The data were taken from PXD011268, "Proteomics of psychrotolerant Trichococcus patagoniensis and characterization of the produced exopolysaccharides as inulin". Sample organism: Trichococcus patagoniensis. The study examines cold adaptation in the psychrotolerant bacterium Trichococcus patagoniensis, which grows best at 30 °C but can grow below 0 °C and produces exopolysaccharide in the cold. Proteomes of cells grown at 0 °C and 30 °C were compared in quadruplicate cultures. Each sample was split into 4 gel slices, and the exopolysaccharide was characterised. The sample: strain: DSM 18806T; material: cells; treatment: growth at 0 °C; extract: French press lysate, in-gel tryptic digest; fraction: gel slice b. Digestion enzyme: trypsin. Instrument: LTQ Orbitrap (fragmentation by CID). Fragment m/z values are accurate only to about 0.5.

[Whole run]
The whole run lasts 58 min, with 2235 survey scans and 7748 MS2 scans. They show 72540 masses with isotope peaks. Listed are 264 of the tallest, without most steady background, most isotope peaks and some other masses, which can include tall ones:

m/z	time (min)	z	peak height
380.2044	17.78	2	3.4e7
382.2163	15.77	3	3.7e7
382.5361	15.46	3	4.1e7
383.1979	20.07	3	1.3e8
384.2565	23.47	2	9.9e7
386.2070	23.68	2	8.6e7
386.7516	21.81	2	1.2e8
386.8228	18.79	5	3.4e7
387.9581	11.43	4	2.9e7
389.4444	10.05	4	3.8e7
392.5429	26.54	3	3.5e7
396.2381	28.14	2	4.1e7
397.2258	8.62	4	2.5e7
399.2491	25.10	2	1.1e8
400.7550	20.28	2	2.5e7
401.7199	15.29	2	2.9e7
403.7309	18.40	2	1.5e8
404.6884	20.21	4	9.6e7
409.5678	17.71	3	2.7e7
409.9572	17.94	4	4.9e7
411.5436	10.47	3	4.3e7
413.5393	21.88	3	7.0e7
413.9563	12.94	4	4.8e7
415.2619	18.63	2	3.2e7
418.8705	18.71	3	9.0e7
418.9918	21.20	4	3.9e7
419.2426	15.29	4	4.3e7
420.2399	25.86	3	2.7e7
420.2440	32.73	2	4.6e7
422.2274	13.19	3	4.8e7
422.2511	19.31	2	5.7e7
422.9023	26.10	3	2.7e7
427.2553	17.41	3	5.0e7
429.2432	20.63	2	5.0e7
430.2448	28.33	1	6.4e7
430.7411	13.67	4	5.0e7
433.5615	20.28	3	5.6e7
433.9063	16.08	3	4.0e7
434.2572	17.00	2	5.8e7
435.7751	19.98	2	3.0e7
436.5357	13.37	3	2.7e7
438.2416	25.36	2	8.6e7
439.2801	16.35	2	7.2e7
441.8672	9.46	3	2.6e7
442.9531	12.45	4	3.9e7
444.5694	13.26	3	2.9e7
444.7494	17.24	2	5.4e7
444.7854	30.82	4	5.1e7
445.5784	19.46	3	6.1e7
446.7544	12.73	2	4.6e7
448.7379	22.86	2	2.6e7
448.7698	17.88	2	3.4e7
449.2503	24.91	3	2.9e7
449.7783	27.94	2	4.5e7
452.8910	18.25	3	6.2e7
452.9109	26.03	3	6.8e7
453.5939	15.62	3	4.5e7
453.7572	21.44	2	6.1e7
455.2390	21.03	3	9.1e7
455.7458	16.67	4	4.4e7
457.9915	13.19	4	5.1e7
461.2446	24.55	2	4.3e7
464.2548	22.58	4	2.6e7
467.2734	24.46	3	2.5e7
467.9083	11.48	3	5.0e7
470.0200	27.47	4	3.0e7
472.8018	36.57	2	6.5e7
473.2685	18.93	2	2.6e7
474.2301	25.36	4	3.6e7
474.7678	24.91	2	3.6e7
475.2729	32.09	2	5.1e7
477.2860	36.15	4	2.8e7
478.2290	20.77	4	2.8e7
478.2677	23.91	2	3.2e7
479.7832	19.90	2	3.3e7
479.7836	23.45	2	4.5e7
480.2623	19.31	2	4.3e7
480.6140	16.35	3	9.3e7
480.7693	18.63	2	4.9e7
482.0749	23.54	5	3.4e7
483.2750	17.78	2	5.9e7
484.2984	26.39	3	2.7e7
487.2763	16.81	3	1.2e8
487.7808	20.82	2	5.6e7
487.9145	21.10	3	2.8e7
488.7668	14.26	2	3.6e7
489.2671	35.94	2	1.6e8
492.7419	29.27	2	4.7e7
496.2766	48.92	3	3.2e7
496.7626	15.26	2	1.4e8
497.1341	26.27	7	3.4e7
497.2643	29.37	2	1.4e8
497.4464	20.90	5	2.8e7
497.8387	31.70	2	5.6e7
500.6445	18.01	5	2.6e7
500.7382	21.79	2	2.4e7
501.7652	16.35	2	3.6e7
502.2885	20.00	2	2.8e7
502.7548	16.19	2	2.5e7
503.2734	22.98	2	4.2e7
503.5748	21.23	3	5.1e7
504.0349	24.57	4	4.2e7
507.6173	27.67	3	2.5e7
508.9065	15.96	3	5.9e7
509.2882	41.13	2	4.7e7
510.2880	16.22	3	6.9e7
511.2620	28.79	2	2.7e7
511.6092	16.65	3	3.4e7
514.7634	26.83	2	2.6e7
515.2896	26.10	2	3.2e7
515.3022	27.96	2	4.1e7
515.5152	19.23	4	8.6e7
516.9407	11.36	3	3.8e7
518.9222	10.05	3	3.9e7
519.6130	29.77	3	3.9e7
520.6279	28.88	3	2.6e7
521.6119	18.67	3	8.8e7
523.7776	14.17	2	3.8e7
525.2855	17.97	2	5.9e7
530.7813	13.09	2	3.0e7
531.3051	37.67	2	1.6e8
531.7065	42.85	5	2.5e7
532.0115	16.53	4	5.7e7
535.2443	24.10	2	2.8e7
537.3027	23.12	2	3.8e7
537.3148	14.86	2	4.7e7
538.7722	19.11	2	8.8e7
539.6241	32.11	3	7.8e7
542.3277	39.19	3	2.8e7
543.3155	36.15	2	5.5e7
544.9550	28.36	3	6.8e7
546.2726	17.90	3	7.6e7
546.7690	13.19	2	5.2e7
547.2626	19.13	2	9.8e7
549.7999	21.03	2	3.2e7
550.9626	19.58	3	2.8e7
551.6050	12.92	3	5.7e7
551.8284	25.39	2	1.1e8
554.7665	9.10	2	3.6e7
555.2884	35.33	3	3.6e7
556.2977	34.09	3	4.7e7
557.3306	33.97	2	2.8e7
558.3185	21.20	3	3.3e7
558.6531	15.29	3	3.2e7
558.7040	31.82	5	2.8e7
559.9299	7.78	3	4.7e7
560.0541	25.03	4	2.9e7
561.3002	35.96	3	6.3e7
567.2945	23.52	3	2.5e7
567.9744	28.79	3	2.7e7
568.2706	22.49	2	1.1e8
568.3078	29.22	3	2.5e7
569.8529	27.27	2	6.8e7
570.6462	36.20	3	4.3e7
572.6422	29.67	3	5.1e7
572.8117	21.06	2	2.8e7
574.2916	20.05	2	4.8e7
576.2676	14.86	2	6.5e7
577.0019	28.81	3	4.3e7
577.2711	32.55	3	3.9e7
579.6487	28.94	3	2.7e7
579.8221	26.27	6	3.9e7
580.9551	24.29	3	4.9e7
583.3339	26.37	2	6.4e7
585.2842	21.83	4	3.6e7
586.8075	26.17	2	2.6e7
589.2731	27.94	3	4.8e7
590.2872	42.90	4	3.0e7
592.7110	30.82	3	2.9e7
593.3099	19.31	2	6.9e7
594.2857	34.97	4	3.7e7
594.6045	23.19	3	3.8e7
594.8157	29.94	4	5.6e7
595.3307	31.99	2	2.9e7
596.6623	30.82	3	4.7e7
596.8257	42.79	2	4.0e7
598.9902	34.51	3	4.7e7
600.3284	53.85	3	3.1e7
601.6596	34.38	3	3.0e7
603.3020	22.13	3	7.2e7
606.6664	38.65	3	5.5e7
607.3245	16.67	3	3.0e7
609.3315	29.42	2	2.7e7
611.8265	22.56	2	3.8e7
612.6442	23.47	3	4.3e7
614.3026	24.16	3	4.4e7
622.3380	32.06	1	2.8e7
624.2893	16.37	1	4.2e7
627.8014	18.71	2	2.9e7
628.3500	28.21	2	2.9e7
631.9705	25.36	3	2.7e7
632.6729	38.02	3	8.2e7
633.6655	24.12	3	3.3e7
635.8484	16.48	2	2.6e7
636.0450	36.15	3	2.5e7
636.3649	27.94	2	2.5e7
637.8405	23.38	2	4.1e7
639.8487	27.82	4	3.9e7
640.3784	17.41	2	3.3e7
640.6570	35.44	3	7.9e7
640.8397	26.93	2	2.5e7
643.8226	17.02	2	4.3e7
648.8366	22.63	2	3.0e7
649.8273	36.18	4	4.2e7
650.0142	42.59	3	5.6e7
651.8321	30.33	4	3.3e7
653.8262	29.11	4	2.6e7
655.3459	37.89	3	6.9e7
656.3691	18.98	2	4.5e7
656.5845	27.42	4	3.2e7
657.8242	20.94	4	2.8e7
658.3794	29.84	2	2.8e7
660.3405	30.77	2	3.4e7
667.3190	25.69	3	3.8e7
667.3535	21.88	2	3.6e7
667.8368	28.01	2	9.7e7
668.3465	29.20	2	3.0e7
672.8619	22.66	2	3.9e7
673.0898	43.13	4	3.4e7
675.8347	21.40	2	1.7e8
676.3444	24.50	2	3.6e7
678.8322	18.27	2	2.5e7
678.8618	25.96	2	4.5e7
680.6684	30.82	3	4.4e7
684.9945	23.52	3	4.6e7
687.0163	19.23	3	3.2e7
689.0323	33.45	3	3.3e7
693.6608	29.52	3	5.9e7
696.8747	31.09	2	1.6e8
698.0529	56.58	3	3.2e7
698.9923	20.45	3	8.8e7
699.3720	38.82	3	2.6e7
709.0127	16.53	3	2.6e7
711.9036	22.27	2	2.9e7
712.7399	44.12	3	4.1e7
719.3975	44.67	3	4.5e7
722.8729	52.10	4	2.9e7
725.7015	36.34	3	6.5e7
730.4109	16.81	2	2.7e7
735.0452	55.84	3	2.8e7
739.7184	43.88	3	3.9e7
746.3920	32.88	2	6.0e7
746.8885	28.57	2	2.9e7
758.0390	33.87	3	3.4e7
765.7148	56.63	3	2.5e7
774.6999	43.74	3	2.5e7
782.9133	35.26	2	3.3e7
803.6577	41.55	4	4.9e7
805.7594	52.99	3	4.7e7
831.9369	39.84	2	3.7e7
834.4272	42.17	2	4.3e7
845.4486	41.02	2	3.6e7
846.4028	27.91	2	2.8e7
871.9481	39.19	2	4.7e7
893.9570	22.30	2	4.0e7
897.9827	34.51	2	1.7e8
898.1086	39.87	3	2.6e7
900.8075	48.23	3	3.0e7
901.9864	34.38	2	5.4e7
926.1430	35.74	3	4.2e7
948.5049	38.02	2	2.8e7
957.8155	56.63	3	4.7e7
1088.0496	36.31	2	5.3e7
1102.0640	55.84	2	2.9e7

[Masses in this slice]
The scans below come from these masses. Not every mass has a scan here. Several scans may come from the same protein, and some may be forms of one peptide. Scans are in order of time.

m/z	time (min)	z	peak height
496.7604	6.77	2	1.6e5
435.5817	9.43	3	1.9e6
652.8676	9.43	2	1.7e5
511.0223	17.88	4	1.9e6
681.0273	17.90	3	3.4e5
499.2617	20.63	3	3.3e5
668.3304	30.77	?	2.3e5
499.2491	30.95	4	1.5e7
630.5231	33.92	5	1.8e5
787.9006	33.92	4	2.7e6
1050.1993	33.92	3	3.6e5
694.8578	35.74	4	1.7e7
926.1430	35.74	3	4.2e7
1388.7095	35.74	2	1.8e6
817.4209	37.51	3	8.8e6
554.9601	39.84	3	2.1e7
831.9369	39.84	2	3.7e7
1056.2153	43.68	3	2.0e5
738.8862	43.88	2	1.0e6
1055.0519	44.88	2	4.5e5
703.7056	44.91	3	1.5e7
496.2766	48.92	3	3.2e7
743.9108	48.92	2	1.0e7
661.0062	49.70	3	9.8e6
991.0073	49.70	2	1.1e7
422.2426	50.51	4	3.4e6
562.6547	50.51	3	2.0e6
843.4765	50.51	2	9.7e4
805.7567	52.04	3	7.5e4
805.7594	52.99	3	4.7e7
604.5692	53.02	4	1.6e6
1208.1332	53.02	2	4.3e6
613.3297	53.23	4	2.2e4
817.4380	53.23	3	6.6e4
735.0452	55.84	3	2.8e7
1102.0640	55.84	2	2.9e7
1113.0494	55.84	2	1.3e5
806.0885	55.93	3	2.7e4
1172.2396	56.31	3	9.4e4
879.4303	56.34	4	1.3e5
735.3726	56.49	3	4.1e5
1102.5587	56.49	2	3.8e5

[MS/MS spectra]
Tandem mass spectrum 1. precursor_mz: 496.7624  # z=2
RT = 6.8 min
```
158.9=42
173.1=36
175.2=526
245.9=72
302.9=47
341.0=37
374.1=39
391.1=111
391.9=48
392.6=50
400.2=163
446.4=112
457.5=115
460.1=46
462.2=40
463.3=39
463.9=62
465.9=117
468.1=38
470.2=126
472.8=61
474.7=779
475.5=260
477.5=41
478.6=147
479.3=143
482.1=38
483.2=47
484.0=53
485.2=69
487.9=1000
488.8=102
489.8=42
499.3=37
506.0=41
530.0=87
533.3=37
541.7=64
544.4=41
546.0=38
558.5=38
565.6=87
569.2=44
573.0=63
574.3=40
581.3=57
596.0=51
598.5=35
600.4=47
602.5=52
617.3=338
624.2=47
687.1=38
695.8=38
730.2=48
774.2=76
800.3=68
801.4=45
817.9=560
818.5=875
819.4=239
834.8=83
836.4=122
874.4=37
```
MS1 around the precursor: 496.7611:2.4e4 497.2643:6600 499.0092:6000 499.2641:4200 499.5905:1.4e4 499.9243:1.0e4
Fragment assignments: 175.2 y(1); 391.1 y(3); 446.4 b(5) or y(8)^2; 487.9 precursor-H2O^2; 602.5 b(6); 818.5 b(8); 819.4 b(8)+i; 834.8 y(7)
What it could be: {"TGSLSRTDR": "confident"}
From: Enolase (eno, A0A2T5IN80)

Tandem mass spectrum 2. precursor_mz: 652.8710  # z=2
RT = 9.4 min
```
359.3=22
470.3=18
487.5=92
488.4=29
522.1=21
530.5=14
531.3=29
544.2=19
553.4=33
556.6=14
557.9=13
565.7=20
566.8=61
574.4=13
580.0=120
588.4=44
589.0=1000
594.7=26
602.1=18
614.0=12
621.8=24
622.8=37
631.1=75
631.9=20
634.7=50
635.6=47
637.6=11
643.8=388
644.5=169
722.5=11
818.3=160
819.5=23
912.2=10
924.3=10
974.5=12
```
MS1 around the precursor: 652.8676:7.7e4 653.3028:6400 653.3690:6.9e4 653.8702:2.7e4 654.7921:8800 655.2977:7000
Fragment assignments: 359.3 b(4); 487.5 y(4) or b(9)^2; 580.0 b(11)^2; 643.8 precursor-H2O^2; 818.3 b(8)
What it could be: {"TGSLSRTDRIAK": "confident"}
From: Enolase (eno, A0A2T5IN80)

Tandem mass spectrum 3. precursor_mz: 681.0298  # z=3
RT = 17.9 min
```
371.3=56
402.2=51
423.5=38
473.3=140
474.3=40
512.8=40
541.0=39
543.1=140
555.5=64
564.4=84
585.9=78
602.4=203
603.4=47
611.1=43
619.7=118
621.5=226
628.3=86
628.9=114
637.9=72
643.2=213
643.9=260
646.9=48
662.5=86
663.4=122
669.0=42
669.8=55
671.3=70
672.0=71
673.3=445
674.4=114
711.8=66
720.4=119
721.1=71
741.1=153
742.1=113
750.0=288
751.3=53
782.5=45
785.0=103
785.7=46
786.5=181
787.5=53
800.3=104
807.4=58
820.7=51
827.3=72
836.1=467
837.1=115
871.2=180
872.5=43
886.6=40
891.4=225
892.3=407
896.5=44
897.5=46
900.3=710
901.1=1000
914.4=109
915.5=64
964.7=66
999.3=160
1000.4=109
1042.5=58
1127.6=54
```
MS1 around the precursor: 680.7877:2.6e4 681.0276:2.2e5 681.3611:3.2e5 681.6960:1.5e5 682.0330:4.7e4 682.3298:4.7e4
Fragment assignments: 371.3 b(3); 402.2 y(3); 473.3 y(4); 474.3 y(4)+i; 543.1 b(5); 564.4 b(10)^2; 585.9 y(10)^2; 602.4 y(5); 603.4 y(5)+i; 621.5 y(11)^2; 628.3 b(11)^2; 643.2 a(6) or y(17)^3; 671.3 b(6); 673.3 y(6); 674.4 y(6)+i; 720.4 b(13)^2; 750.0 y(13)^2; 785.0 b(14)^2; 786.5 y(7); 787.5 y(7)+i; 800.3 b(7); 807.4 y(14)^2; 836.1 y(15)^2; 871.2 b(8); 891.4 y(16)-H2O^2; 900.3 y(16)^2; 914.4 y(8); 915.5 y(8)+i; 964.7 y(17)^2; 999.3 b(9); 1000.4 b(9)+i; 1042.5 y(9); 1127.6 b(10)
What it could be: {"IKEGDQEAKQQLAEANLR": "confident"}
From: RNA polymerase sigma factor SigA (sigA, A0A2T5ILM1)

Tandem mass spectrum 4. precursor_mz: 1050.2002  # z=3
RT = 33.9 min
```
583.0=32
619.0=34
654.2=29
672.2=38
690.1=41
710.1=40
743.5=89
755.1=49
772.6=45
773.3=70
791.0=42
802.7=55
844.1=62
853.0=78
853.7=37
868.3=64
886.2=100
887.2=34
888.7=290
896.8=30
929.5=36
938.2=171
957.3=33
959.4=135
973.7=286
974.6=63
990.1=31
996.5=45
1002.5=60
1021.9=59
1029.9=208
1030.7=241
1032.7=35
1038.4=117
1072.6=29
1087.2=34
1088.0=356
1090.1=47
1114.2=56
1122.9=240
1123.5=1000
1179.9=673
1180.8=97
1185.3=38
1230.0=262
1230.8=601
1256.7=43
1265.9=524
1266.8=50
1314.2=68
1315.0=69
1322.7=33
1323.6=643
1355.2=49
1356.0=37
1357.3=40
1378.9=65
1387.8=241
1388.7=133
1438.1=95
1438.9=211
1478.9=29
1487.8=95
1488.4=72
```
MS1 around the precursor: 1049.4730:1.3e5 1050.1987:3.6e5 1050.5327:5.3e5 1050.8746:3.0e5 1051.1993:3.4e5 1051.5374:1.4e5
Fragment assignments: 690.1 b(7); 802.7 y(15)^2; 853.0 y(16)^2; 888.7 y(17)^2; 938.2 y(18)^2; 957.3 b(10)-H2O; 959.4 y(28)^3; 973.7 y(19)^2; 1029.9 y(20)^2; 1088.0 y(21)^2; 1123.5 y(22)^2; 1179.9 y(23)^2; 1230.0 y(24)^2; 1265.9 y(25)^2; 1323.6 y(26)^2; 1387.8 y(27)^2; 1438.1 y(28)^2; 1487.8 b(30)^2
What it could be: {"SGETEDATIADIAVATNAGQIKTGSLSRTDR": "confident"}
From: Enolase (eno, A0A2T5IN80)

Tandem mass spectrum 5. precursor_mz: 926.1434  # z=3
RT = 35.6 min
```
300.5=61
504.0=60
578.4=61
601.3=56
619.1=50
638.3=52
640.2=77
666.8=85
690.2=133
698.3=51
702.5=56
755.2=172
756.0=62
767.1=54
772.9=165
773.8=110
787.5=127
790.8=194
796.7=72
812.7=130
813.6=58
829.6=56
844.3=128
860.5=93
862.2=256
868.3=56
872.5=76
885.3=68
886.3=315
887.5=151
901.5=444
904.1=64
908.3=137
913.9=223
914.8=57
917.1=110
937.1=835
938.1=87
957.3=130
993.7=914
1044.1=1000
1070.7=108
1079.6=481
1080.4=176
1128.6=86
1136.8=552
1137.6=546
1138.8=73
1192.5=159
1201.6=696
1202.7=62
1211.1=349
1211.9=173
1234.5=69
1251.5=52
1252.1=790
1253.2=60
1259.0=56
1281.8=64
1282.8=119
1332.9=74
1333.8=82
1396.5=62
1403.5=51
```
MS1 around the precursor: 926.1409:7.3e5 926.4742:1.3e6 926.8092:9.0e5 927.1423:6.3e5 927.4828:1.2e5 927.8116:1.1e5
Against scan 4, the neutral mass is about 372.17 Da lighter. Recurring here: that scan's b(7). Moved by the same mass, divided by the ion's charge: scan 4's y(16)^2 to 666.8 (y(13)^2 here), y(17)^2 to 702.5 (y(14)^2 here), y(19)^2 to 787.5 (y(16)^2 here), y(20)^2 to 844.3 (y(17)^2 here), y(21)^2 to 901.5 (y(18)^2 here).
Fragment assignments: 619.1 b(6); 666.8 y(13)^2; 690.2 b(7); 702.5 y(14)^2; 787.5 y(16)^2; 844.3 y(17)^2; 901.5 y(18)^2; 937.1 y(19)^2; 957.3 b(10)-H2O; 993.7 y(20)^2; 1044.1 y(21)^2; 1079.6 y(22)^2; 1136.8 y(23)^2; 1192.5 b(25)-H2O^2 or y(24)-H2O^2; 1201.6 y(24)^2 or b(25)^2; 1252.1 y(25)^2; 1332.9 y(13)
What it could be: {"SGETEDATIADIAVATNAGQIKTGSLSR": "fairly confident"}
From: Enolase (eno, A0A2T5IN80)

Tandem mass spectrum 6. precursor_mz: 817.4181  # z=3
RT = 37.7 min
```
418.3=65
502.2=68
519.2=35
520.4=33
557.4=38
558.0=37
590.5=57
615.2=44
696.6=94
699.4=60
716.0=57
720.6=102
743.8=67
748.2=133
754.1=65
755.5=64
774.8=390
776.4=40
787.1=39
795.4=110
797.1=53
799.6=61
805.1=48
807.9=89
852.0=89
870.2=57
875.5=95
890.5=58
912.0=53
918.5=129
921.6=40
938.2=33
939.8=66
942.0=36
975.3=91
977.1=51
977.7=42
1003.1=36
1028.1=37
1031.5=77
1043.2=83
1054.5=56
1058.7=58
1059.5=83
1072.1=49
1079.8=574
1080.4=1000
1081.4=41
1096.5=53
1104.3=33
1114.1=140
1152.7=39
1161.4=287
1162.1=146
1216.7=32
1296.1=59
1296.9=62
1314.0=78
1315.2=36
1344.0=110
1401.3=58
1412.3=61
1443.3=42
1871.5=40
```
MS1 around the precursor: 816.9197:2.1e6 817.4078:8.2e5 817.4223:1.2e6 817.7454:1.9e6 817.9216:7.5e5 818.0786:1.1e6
Fragment assignments: 502.2 b(4); 696.6 y(12)^2; 720.6 y(19)^3; 748.2 y(6); 774.8 y(20)^3; 852.0 b(15)^2; 918.5 y(16)^2; 975.3 y(17)^2; 1059.5 b(9); 1080.4 y(19)^2; 1161.4 y(20)^2
What it could be: {"KYPIISIEDGLDENDWEGTKK": "fairly confident"}
From: Enolase (eno, A0A2T5IN80)

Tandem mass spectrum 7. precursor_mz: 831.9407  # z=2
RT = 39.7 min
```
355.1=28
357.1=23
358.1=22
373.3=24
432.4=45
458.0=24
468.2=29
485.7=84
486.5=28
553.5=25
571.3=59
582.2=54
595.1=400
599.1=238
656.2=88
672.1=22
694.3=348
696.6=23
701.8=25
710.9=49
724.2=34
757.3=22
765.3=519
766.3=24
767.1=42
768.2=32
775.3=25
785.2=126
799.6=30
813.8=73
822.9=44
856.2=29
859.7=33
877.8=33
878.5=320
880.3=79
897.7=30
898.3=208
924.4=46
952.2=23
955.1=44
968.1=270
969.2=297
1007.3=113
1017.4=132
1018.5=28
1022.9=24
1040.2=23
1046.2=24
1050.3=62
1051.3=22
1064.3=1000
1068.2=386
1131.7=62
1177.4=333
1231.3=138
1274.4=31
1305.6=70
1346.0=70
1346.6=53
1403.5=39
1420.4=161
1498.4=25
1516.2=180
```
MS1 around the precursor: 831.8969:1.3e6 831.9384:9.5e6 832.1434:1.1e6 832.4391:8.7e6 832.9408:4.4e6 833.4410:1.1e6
Fragment assignments: 458.0 a(4); 468.2 b(4)-H2O; 571.3 a(5); 582.2 b(5)-NH3; 595.1 y(5); 599.1 b(5); 656.2 b(6); 694.3 y(6); 710.9 y(13)^2; 757.3 a(7); 765.3 y(7); 766.3 y(7)+i; 767.1 b(7)-H2O; 775.3 y(14)^2; 785.2 b(7); 822.9 precursor-H2O^2; 878.5 y(8); 880.3 b(8)-H2O; 898.3 b(8); 952.2 b(9)-NH3; 969.2 b(9); 1007.3 y(9); 1046.2 y(10)-H2O; 1050.3 b(10)-H2O; 1064.3 y(10); 1068.2 b(10); 1177.4 y(11); 1231.3 b(11); 1305.6 y(12); 1346.6 b(12); 1420.4 y(13)
What it could be: {"IEDQLGELAVYDGLK": "confident"}
From: Enolase (eno, A0A2T5IN80)

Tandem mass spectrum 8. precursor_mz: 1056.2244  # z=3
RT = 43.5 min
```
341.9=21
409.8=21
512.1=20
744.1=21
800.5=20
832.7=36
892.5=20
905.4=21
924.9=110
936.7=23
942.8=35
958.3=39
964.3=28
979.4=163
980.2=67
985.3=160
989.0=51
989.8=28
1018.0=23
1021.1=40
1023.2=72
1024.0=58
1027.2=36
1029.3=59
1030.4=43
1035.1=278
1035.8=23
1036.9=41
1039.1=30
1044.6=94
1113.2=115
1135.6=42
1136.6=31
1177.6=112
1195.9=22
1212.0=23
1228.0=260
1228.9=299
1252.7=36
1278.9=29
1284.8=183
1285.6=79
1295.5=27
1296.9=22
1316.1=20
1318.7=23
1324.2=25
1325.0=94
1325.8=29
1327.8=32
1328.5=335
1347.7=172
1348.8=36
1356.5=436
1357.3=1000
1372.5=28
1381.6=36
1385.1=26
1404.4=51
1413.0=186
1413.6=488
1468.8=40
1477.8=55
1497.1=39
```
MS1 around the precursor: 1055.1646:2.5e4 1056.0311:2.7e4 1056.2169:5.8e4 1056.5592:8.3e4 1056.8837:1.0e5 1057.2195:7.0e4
Fragment assignments: 512.1 b(5); 832.7 y(15)^2; 924.9 y(17)^2; 979.4 y(27)-H2O^3; 985.3 y(27)^3; 989.0 y(18)^2; 1113.2 y(20)^2; 1177.6 y(21)^2; 1228.0 y(22)^2; 1284.8 y(23)^2; 1328.5 y(24)^2; 1347.7 y(25)-H2O^2; 1356.5 y(25)^2; 1413.6 y(26)^2
What it could be: {"VNQIGSLTETFEAIEM[Oxidation]AKKAGYTAVVSHR": "confident"}
From: Enolase (eno, A0A2T5IN80)

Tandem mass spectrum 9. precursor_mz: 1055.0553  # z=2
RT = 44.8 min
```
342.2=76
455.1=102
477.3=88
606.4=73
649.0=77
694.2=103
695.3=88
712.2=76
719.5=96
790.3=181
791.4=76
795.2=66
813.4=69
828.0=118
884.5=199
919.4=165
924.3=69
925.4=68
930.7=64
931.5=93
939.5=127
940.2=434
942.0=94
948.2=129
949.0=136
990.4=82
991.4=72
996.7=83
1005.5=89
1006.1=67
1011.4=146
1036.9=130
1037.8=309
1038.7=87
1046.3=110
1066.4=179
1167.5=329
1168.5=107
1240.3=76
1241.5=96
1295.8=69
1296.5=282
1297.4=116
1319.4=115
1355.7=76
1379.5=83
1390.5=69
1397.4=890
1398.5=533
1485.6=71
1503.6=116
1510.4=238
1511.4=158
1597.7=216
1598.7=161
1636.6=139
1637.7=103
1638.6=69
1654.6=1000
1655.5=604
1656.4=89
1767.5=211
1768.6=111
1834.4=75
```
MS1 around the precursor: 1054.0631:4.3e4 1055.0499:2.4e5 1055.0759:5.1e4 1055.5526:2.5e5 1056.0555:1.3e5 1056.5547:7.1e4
Against scan 8, this peptide measures about 1057.56 Da lighter. Shifted by that mass, divided by the ion's charge: that scan's y(21)^2 to 649.0 (y(11)^2 here), y(25)^2 to 828.0 (y(15)^2 here), y(26)^2 to 884.5 (y(16)^2 here).
Fragment assignments: 342.2 b(3); 455.1 b(4); 477.3 y(4); 606.4 y(5); 649.0 y(11)^2; 694.2 b(7)-H2O; 712.2 b(7); 719.5 y(6); 790.3 y(7); 791.4 y(7)+i; 795.2 b(8)-H2O; 813.4 b(8); 828.0 y(15)^2; 884.5 y(16)^2; 919.4 y(8); 924.3 b(9)-H2O; 939.5 y(17)-H2O^2; 948.2 y(17)^2; 1005.5 y(18)^2; 1066.4 y(9); 1167.5 y(10); 1168.5 y(10)+i; 1296.5 y(11); 1297.4 y(11)+i; 1319.4 b(12); 1379.5 y(12)-H2O; 1390.5 b(13); 1397.4 y(12); 1398.5 y(12)+i; 1485.6 b(14)-H2O; 1503.6 b(14); 1510.4 y(13); 1511.4 y(13)+i; 1597.7 y(14); 1598.7 y(14)+i; 1636.6 y(15)-H2O; 1637.7 y(15)-H2O+i; 1654.6 y(15); 1655.5 y(15)+i
What it could be: {"VNQIGSLTETFEAIEMAKK": "confident"}
From: Enolase (eno, A0A2T5IN80)

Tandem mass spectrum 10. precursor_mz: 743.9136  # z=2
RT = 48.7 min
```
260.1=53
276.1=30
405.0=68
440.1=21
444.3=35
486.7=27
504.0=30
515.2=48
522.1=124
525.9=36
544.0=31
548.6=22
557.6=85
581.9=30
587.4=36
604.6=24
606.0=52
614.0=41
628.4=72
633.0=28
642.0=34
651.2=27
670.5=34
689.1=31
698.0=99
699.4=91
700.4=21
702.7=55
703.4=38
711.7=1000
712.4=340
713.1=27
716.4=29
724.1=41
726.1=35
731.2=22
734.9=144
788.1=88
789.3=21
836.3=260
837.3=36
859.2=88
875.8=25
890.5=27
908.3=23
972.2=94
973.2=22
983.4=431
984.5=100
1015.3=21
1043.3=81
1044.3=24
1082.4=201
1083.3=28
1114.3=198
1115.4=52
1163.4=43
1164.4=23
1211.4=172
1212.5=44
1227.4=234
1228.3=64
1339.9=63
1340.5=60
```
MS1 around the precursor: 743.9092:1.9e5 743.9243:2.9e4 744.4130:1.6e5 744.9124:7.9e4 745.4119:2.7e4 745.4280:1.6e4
Fragment assignments: 260.1 y(2); 405.0 b(4); 504.0 b(5); 515.2 y(5); 522.1 b(10)^2; 557.6 b(11)^2; 633.0 b(6)-H2O; 651.2 b(6); 699.4 y(7); 700.4 y(7)+i; 734.9 precursor-H2O^2; 788.1 b(7); 789.3 b(7)+i; 836.3 y(8); 837.3 y(8)+i; 859.2 b(8); 972.2 b(9); 973.2 b(9)+i; 983.4 y(9); 984.5 y(9)+i; 1015.3 a(10); 1043.3 b(10); 1044.3 b(10)+i; 1082.4 y(10); 1083.3 y(10)+i; 1114.3 b(11); 1115.4 b(11)+i; 1211.4 y(11); 1212.5 y(11)+i; 1227.4 b(12); 1228.3 b(12)+i; 1340.5 b(13)
What it could be: {"M[Oxidation]GAEVFHALAAILK": "confident"}
From: Enolase (eno, A0A2T5IN80)

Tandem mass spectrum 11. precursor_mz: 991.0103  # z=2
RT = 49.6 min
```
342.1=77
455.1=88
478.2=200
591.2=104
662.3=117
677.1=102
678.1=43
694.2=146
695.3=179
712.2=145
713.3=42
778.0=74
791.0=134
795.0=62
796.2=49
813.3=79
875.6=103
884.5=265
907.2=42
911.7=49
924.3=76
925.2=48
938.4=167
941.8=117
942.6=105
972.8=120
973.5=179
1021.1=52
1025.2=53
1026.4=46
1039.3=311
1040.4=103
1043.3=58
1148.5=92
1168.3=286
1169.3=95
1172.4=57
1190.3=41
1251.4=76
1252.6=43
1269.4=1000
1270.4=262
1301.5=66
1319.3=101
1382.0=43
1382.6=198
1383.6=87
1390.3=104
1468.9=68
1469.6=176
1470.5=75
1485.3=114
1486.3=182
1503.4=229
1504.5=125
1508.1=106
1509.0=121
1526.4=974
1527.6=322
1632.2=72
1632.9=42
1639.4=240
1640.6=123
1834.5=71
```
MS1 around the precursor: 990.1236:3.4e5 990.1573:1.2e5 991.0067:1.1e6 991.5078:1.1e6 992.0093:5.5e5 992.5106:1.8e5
Against scan 9, this peptide measures about 128.09 Da lighter. The peaks in common include that scan's b(3), b(4), b(7), b(8), b(12), b(13) and b(14). Moved by the same mass: that scan's y(5) to 478.2 (y(4) here), y(6) to 591.2 (y(5) here), y(7) to 662.3 (y(6) here), y(8) to 791.0 (y(7) here), y(9) to 938.4 (y(8) here).
Fragment assignments: 342.1 b(3); 455.1 b(4); 478.2 y(4); 591.2 y(5); 662.3 y(6); 694.2 b(7)-H2O; 695.3 b(7)-NH3; 712.2 b(7); 713.3 b(7)+i; 791.0 y(7); 813.3 b(8); 884.5 y(16)^2; 924.3 b(9)-H2O; 938.4 y(8); 941.8 y(17)^2; 1021.1 y(9)-H2O; 1025.2 b(10)-H2O; 1039.3 y(9); 1040.4 y(9)+i; 1043.3 b(10); 1168.3 y(10); 1169.3 y(10)+i; 1172.4 b(11)-H2O; 1190.3 b(11); 1251.4 y(11)-H2O; 1252.6 y(11)-H2O+i; 1269.4 y(11); 1270.4 y(11)+i; 1301.5 b(12)-H2O; 1319.3 b(12); 1382.6 y(12); 1383.6 y(12)+i; 1390.3 b(13); 1469.6 y(13); 1470.5 y(13)+i; 1503.4 b(14); 1504.5 b(14)+i; 1526.4 y(14); 1527.6 y(14)+i; 1632.9 b(15); 1639.4 y(15); 1640.6 y(15)+i; 1834.5 b(17)
What it could be: {"VNQIGSLTETFEAIEMAK": "confident"}
From: Enolase (eno, A0A2T5IN80)

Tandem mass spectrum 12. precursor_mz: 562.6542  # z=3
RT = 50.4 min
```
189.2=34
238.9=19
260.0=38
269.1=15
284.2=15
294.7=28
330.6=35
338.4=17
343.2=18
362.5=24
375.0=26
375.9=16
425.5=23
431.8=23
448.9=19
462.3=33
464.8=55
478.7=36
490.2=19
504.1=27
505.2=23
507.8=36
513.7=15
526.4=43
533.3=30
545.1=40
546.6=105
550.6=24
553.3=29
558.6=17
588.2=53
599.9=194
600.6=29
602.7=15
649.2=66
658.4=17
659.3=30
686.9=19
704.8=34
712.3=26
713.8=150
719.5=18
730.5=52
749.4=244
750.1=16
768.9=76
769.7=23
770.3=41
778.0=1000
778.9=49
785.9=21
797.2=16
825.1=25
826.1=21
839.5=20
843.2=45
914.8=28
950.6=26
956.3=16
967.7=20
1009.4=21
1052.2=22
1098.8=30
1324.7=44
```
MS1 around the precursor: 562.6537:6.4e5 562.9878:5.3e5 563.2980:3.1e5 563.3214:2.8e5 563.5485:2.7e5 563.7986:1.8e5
Fragment assignments: 189.2 b(2); 260.0 b(3); 294.7 y(5)^2; 478.7 b(9)^2; 526.4 y(10)^2; 588.2 y(5); 599.9 y(11)^2; 659.3 y(6); 712.3 y(7)-H2O; 713.8 y(13)^2; 730.5 y(7); 749.4 y(14)^2; 770.3 b(15)^2; 778.0 y(15)^2; 843.2 b(8); 1324.7 b(13)
What it could be: {"MGAEVFHALAAILKSK": "confident"}
From: Enolase (eno, A0A2T5IN80)

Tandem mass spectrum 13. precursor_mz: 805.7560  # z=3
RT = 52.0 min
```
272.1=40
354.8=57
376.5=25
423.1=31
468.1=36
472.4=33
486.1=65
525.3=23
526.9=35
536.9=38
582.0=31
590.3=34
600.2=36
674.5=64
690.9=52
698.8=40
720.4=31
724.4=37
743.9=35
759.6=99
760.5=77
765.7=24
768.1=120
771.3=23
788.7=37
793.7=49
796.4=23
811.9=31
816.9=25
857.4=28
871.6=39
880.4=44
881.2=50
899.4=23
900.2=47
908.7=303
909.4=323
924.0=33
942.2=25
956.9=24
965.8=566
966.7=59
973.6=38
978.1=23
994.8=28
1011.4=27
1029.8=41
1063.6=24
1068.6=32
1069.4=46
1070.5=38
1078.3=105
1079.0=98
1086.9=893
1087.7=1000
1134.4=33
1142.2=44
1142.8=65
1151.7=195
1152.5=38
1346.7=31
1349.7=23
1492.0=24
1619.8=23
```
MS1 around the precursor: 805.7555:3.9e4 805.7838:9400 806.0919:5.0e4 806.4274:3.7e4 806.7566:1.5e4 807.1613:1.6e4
Relative to scan 7, the neutral mass is about 752.38 Da heavier. Recurring here: that scan's b(10) and b(12). Moved by the same mass, divided by the ion's charge: that scan's y(13)^2 to 1086.9 (y(19)^2 here), y(14)^2 to 1151.7 (y(20)^2 here).
Fragment assignments: 468.1 b(4)-H2O; 759.6 y(13)^2; 768.1 y(20)^3; 771.3 y(6); 899.4 y(7); 909.4 y(16)^2; 965.8 y(17)^2; 1029.8 y(18)^2; 1068.6 b(10); 1079.0 b(19)^2; 1086.9 y(19)^2; 1151.7 y(20)^2; 1346.7 b(12)
What it could be: {"IEDQLGELAVYDGLKSFYNLK": "confident"}
From: Enolase (eno, A0A2T5IN80)

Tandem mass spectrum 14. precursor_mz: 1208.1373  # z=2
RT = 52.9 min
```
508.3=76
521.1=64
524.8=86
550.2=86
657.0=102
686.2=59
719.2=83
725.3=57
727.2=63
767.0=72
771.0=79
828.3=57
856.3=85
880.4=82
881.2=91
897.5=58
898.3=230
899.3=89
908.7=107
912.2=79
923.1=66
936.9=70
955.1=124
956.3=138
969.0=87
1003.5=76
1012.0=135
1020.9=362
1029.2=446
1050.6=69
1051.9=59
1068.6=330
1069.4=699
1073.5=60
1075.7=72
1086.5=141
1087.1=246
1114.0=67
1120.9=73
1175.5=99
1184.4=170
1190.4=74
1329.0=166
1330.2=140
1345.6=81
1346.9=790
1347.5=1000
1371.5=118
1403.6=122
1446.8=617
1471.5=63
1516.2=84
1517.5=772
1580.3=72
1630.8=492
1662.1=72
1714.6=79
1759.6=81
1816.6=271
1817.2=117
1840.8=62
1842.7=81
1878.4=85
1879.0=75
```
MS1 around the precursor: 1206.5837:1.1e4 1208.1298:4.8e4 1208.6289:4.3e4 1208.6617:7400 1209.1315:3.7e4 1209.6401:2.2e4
Relative to scan 7, this peptide measures about 752.39 Da heavier. Shared peaks include scan 7's b(8) and b(10). Moved by the same mass: scan 7's y(5) to 1347.5 (y(11) here), y(6) to 1446.8 (y(12) here), y(7) to 1517.5 (y(13) here), y(8) to 1630.8 (y(14) here), y(9) to 1759.6 (y(15) here).
Fragment assignments: 880.4 b(8)-H2O or y(15)^2; 881.2 b(8)-NH3; 898.3 b(8); 1029.2 y(18)^2; 1050.6 b(10)-H2O; 1068.6 b(10); 1069.4 y(9); 1087.1 y(19)^2; 1184.4 y(10); 1347.5 y(11); 1403.6 b(13); 1446.8 y(12); 1517.5 y(13); 1630.8 y(14); 1714.6 b(16)-NH3; 1759.6 y(15); 1816.6 y(16); 1879.0 b(17)
What it could be: {"IEDQLGELAVYDGLKSFYNLK": "confident"}
From: Enolase (eno, A0A2T5IN80)

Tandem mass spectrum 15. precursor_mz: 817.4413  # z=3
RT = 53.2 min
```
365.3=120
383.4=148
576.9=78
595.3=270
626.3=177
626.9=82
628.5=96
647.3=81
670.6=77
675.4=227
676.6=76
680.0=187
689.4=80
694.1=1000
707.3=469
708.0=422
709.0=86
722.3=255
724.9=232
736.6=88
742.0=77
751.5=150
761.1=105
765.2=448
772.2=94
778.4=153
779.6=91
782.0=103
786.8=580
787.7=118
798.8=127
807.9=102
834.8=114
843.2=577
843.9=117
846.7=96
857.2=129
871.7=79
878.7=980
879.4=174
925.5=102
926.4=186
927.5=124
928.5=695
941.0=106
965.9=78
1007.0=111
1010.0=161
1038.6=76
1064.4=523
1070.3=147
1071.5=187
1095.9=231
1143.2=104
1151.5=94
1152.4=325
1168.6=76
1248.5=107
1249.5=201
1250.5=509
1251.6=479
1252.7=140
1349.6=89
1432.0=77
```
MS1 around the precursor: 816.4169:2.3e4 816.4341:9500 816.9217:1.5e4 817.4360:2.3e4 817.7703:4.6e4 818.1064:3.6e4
Against scan 7, this peptide measures about 787.44 Da heavier. Recurring here: that scan's y(5), y(7) and y(10).
Fragment assignments: 595.3 y(5); 694.1 y(6) or b(11)^2; 722.3 b(12)^2; 765.2 y(7); 786.8 b(13)^2; 843.2 b(14)^2; 878.7 b(15)^2; 928.5 b(16)^2; 1010.0 b(17)^2; 1064.4 y(10); 1095.9 b(19)^2; 1152.4 b(20)^2
What it could be: {"YNQLLRIEDQLGELAVYDGLK": "fairly confident"}
From: Enolase (eno, A0A2T5IN80)

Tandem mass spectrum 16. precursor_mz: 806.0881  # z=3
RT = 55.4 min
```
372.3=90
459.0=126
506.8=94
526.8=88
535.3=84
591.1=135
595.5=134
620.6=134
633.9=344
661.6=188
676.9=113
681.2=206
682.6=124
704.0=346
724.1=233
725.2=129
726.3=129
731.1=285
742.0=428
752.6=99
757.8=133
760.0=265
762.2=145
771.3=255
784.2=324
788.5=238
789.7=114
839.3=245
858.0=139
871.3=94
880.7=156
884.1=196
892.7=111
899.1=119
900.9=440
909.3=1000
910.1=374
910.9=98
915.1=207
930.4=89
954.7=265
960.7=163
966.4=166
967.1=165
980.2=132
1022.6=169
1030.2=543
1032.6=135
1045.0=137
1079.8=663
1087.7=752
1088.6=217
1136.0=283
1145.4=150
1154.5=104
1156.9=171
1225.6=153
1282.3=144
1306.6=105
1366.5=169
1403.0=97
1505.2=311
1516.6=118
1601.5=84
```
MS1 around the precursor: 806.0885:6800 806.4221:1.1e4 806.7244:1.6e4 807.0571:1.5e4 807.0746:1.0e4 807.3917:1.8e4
Fragment assignments: 506.8 y(13)^3 or y(8)^2; 535.3 b(10)^2 or y(9)^2; 724.1 y(12)^2; 771.3 y(6); 858.0 b(16)-H2O^2; 880.7 y(15)^2; 909.3 y(16)^2; 1030.2 y(18)^2; 1087.7 y(19)^2; 1136.0 b(20)^2
What it could be: {"IEDQ[Deamidated]LGELAVYDGLKSFYNLK": "doubtful", "IEDQLGELAVYDGLKSFYN[Deamidated]LK": "doubtful"}
These differ only in where the modification sits.
From: Enolase (eno, A0A2T5IN80), if the peptide is right

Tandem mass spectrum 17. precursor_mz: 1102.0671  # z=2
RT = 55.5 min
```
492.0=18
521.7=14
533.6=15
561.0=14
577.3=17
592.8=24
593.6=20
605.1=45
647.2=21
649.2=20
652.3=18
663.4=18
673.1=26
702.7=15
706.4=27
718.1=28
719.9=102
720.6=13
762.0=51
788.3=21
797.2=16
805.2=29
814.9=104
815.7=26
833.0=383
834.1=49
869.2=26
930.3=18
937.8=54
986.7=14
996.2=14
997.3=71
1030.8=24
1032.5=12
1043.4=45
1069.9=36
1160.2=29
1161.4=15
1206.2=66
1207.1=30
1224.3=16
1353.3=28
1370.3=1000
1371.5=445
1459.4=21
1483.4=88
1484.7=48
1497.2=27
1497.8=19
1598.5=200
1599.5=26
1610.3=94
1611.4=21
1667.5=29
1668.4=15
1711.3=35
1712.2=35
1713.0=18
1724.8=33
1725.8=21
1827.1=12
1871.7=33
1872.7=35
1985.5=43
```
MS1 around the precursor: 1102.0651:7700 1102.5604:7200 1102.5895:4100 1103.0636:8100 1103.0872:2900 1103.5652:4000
Fragment assignments: 592.8 y(6); 605.1 b(6); 719.9 b(7); 805.2 a(8); 814.9 b(8)-H2O; 833.0 b(8); 834.1 b(8)+i; 869.2 y(8); 937.8 y(16)^2; 997.3 y(9); 1030.8 y(18)^2; 1043.4 b(10); 1160.2 y(10); 1206.2 b(11); 1207.1 b(11)+i; 1353.3 y(12)-NH3; 1370.3 y(12); 1371.5 y(12)+i; 1483.4 y(13); 1598.5 y(14); 1599.5 y(14)+i; 1610.3 b(14); 1611.4 b(14)+i; 1667.5 b(15); 1668.4 b(15)+i; 1724.8 b(16); 1725.8 b(16)+i; 1871.7 b(17); 1872.7 b(17)+i; 1985.5 b(18)
What it could be: {"AAADYLDIPLYQYLGGFNAK": "confident"}
From: Enolase (eno, A0A2T5IN80)

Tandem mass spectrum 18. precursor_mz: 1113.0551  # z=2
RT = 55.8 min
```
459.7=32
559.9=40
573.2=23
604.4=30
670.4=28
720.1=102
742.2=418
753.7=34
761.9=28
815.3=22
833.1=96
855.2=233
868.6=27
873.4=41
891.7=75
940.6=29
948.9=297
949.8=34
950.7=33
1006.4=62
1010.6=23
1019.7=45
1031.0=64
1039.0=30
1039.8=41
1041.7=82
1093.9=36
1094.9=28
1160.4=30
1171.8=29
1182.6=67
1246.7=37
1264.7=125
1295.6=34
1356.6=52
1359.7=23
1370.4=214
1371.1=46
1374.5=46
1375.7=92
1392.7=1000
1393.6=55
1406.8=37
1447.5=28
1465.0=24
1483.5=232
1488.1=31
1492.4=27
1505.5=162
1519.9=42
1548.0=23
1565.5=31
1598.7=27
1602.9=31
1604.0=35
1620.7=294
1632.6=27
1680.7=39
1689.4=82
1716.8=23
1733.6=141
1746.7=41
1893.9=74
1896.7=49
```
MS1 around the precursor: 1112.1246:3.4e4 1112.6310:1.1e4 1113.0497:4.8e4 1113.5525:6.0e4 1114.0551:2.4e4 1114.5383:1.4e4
Fragment assignments: none made
What it could be: none found

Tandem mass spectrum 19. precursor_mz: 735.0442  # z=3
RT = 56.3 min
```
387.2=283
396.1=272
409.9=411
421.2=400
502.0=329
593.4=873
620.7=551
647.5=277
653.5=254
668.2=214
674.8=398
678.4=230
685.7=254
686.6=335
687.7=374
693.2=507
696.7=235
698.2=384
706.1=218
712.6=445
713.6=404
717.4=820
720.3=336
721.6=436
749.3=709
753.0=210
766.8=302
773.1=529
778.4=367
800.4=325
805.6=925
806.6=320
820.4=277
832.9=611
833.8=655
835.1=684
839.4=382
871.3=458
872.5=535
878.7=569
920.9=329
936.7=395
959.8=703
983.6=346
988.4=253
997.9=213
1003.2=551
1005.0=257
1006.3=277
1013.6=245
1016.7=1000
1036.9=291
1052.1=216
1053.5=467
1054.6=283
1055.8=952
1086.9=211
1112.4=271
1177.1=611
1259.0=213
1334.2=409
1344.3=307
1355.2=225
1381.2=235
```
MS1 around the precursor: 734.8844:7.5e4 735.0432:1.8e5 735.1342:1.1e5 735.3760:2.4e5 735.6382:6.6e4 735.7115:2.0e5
Fragment assignments: 593.4 y(6); 668.2 b(12)^2; 685.7 y(12)^2; 720.3 b(7); 749.3 b(13)^2; 936.7 b(17)^2
What it could be: {"AAADYLDIPLYQYLGGFNAK": "fairly confident"}
From: Enolase (eno, A0A2T5IN80)

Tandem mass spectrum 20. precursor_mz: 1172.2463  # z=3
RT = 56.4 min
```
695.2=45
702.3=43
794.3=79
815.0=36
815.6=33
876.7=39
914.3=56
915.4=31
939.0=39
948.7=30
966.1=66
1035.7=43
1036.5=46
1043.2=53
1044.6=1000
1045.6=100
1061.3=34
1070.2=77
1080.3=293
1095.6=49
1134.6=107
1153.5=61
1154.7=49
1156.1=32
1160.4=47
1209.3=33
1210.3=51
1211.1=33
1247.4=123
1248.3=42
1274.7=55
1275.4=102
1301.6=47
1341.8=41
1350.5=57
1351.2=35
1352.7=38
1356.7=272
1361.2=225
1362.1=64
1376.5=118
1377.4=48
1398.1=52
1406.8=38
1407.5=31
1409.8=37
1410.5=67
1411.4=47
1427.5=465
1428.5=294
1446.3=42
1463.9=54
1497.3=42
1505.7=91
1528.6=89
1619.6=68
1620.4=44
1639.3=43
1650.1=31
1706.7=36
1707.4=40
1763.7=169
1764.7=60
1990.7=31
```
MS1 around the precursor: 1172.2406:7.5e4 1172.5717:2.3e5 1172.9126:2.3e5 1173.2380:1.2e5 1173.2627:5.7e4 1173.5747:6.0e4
Fragment assignments: 695.2 b(7); 702.3 y(6); 794.3 b(8); 914.3 y(8); 915.4 y(8)+i; 939.0 y(17)^2; 966.1 b(10); 1044.6 y(19)^2; 1080.3 y(20)^2; 1134.6 b(23)^2; 1153.5 y(21)^2; 1209.3 b(13); 1210.3 y(23)^2; 1247.4 y(11); 1248.3 y(11)+i; 1275.4 y(24)^2; 1350.5 b(27)^2; 1356.7 b(14); 1361.2 y(26)^2; 1376.5 y(12); 1377.4 y(12)+i; 1427.5 b(15); 1428.5 b(15)+i; 1446.3 y(28)^2; 1505.7 y(13); 1528.6 b(30)^2; 1619.6 y(14); 1620.4 y(14)+i; 1650.1 y(32)^2; 1706.7 y(15); 1763.7 y(16); 1764.7 y(16)+i; 1990.7 y(18)
What it could be: {"SKGYSTAVGDEGGFAPNLGSNEEGFEVIIEAIEK": "confident"}
From: Enolase (eno, A0A2T5IN80)

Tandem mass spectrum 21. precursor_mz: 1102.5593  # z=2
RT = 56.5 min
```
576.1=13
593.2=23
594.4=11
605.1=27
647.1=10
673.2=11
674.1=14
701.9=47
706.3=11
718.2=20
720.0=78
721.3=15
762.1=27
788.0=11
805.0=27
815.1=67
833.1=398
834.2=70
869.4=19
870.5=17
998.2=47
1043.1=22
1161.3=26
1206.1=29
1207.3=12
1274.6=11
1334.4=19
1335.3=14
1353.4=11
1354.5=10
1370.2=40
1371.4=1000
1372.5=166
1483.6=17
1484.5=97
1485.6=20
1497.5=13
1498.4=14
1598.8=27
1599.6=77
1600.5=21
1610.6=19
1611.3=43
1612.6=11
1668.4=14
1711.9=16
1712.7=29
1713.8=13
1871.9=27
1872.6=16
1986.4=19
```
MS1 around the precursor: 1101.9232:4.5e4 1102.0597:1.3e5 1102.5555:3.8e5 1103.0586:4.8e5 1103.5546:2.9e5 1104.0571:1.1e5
Relative to scan 17, the neutral mass is about 0.98 Da heavier. Recurring here: scan 17's b(6), b(7), b(8), b(10), b(11) and y(6).
Fragment assignments: 593.2 y(6); 605.1 b(6); 701.9 b(7)-H2O; 720.0 b(7); 805.0 a(8); 815.1 b(8)-H2O; 833.1 b(8); 834.2 b(8)+i; 998.2 y(9); 1043.1 b(10); 1161.3 y(10); 1206.1 b(11); 1207.3 b(11)+i; 1371.4 y(12); 1372.5 y(12)+i; 1484.5 y(13); 1485.6 y(13)+i; 1599.6 y(14); 1600.5 y(14)+i; 1611.3 b(14); 1712.7 y(15); 1713.8 y(15)+i; 1872.6 b(17)
What it could be: {"AAADYLDIPLYQ[Deamidated]YLGGFNAK": "tentative", "AAADYLDIPLYQYLGGFN[Deamidated]AK": "doubtful"}
These differ only in where the modification sits.
From: Enolase (eno, A0A2T5IN80)

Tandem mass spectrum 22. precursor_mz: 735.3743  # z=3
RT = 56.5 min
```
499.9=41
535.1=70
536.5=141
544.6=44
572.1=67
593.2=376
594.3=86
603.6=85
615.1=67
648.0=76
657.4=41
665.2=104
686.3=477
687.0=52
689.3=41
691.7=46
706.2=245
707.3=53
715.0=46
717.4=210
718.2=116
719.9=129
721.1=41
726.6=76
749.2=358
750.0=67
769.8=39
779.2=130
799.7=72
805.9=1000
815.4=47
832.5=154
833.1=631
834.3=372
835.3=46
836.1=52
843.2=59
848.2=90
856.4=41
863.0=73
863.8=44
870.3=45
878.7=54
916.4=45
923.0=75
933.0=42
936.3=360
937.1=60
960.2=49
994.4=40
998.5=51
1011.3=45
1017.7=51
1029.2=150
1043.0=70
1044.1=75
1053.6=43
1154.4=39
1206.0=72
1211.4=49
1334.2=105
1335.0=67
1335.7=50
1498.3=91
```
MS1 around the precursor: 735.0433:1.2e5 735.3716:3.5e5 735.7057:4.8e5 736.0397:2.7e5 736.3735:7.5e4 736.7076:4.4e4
Fragment assignments: 593.2 y(6); 594.3 y(6)+i; 603.6 b(11)^2; 686.3 y(12)^2; 706.2 y(7); 707.3 y(7)+i; 719.9 b(7); 721.1 b(7)+i; 749.2 b(13)^2; 799.7 y(14)^2; 805.9 b(14)^2; 833.1 b(8); 856.4 y(15)^2; 936.3 b(17)^2; 1029.2 b(19)^2
What it could be: {"AAADYLDIPLYQYLGGFNAK at M+1": "leaning", "AAADYLDIPLYQ[Deamidated]YLGGFNAK": "doubtful", "AAADYLDIPLYQYLGGFN[Deamidated]AK": "doubtful"}
From: Enolase (eno, A0A2T5IN80)

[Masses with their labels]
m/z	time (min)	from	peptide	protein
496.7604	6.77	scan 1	TGSLSRTDR	eno
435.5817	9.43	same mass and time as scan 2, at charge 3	TGSLSRTDRIAK	eno
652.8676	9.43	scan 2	TGSLSRTDRIAK	eno
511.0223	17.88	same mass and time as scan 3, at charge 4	IKEGDQEAKQQLAEANLR	sigA
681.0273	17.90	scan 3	IKEGDQEAKQQLAEANLR	sigA
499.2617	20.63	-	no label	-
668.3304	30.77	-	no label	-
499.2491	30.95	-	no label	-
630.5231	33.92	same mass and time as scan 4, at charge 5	SGETEDATIADIAVATNAGQIKTGSLSRTDR	eno
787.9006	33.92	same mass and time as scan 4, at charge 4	SGETEDATIADIAVATNAGQIKTGSLSRTDR	eno
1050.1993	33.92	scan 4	SGETEDATIADIAVATNAGQIKTGSLSRTDR	eno
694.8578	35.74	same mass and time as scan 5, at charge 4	SGETEDATIADIAVATNAGQIKTGSLSR	eno
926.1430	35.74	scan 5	SGETEDATIADIAVATNAGQIKTGSLSR	eno
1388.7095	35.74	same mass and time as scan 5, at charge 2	SGETEDATIADIAVATNAGQIKTGSLSR	eno
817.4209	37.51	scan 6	KYPIISIEDGLDENDWEGTKK	eno
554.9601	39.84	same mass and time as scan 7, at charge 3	IEDQLGELAVYDGLK	eno
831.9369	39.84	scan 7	IEDQLGELAVYDGLK	eno
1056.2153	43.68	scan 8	VNQIGSLTETFEAIEM[Oxidation]AKKAGYTAVVSHR	eno
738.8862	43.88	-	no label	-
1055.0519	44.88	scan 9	VNQIGSLTETFEAIEMAKK	eno
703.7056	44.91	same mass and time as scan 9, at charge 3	VNQIGSLTETFEAIEMAKK	eno
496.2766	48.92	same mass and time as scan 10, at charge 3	M[Oxidation]GAEVFHALAAILK	eno
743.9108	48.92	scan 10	M[Oxidation]GAEVFHALAAILK	eno
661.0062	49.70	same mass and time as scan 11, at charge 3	VNQIGSLTETFEAIEMAK	eno
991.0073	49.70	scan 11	VNQIGSLTETFEAIEMAK	eno
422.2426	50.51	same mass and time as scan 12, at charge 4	MGAEVFHALAAILKSK	eno
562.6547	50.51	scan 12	MGAEVFHALAAILKSK	eno
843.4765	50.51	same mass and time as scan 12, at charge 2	MGAEVFHALAAILKSK	eno
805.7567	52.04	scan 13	IEDQLGELAVYDGLKSFYNLK	eno
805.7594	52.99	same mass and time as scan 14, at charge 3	IEDQLGELAVYDGLKSFYNLK	eno
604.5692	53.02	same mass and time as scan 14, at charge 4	IEDQLGELAVYDGLKSFYNLK	eno
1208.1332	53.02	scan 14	IEDQLGELAVYDGLKSFYNLK	eno
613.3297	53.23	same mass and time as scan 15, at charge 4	YNQLLRIEDQLGELAVYDGLK	eno
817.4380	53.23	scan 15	YNQLLRIEDQLGELAVYDGLK	eno
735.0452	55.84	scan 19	AAADYLDIPLYQYLGGFNAK	eno
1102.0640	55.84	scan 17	AAADYLDIPLYQYLGGFNAK	eno
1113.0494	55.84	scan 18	no label	-
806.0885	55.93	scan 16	IEDQ[Deamidated]LGELAVYDGLKSFYNLK (only a guess)	eno, if the peptide is right
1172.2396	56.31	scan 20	SKGYSTAVGDEGGFAPNLGSNEEGFEVIIEAIEK	eno
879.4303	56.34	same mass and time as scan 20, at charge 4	SKGYSTAVGDEGGFAPNLGSNEEGFEVIIEAIEK	eno
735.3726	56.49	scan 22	AAADYLDIPLYQYLGGFNAK at M+1 (modification uncertain)	eno
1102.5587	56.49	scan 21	AAADYLDIPLYQ[Deamidated]YLGGFNAK (site uncertain)	eno

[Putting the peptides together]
- Scans 1, 2, 4, 5, 6, 7, 8, 9, 10, 11, 12, 13, 14, 15, 17, 19, 20, 21 and 22: 15 peptides of Enolase (eno, A0A2T5IN80). These scans cover residues 121-140, 181-228, 281-301 and 341-430 of its 432 residues. Scan 16 may belong here too.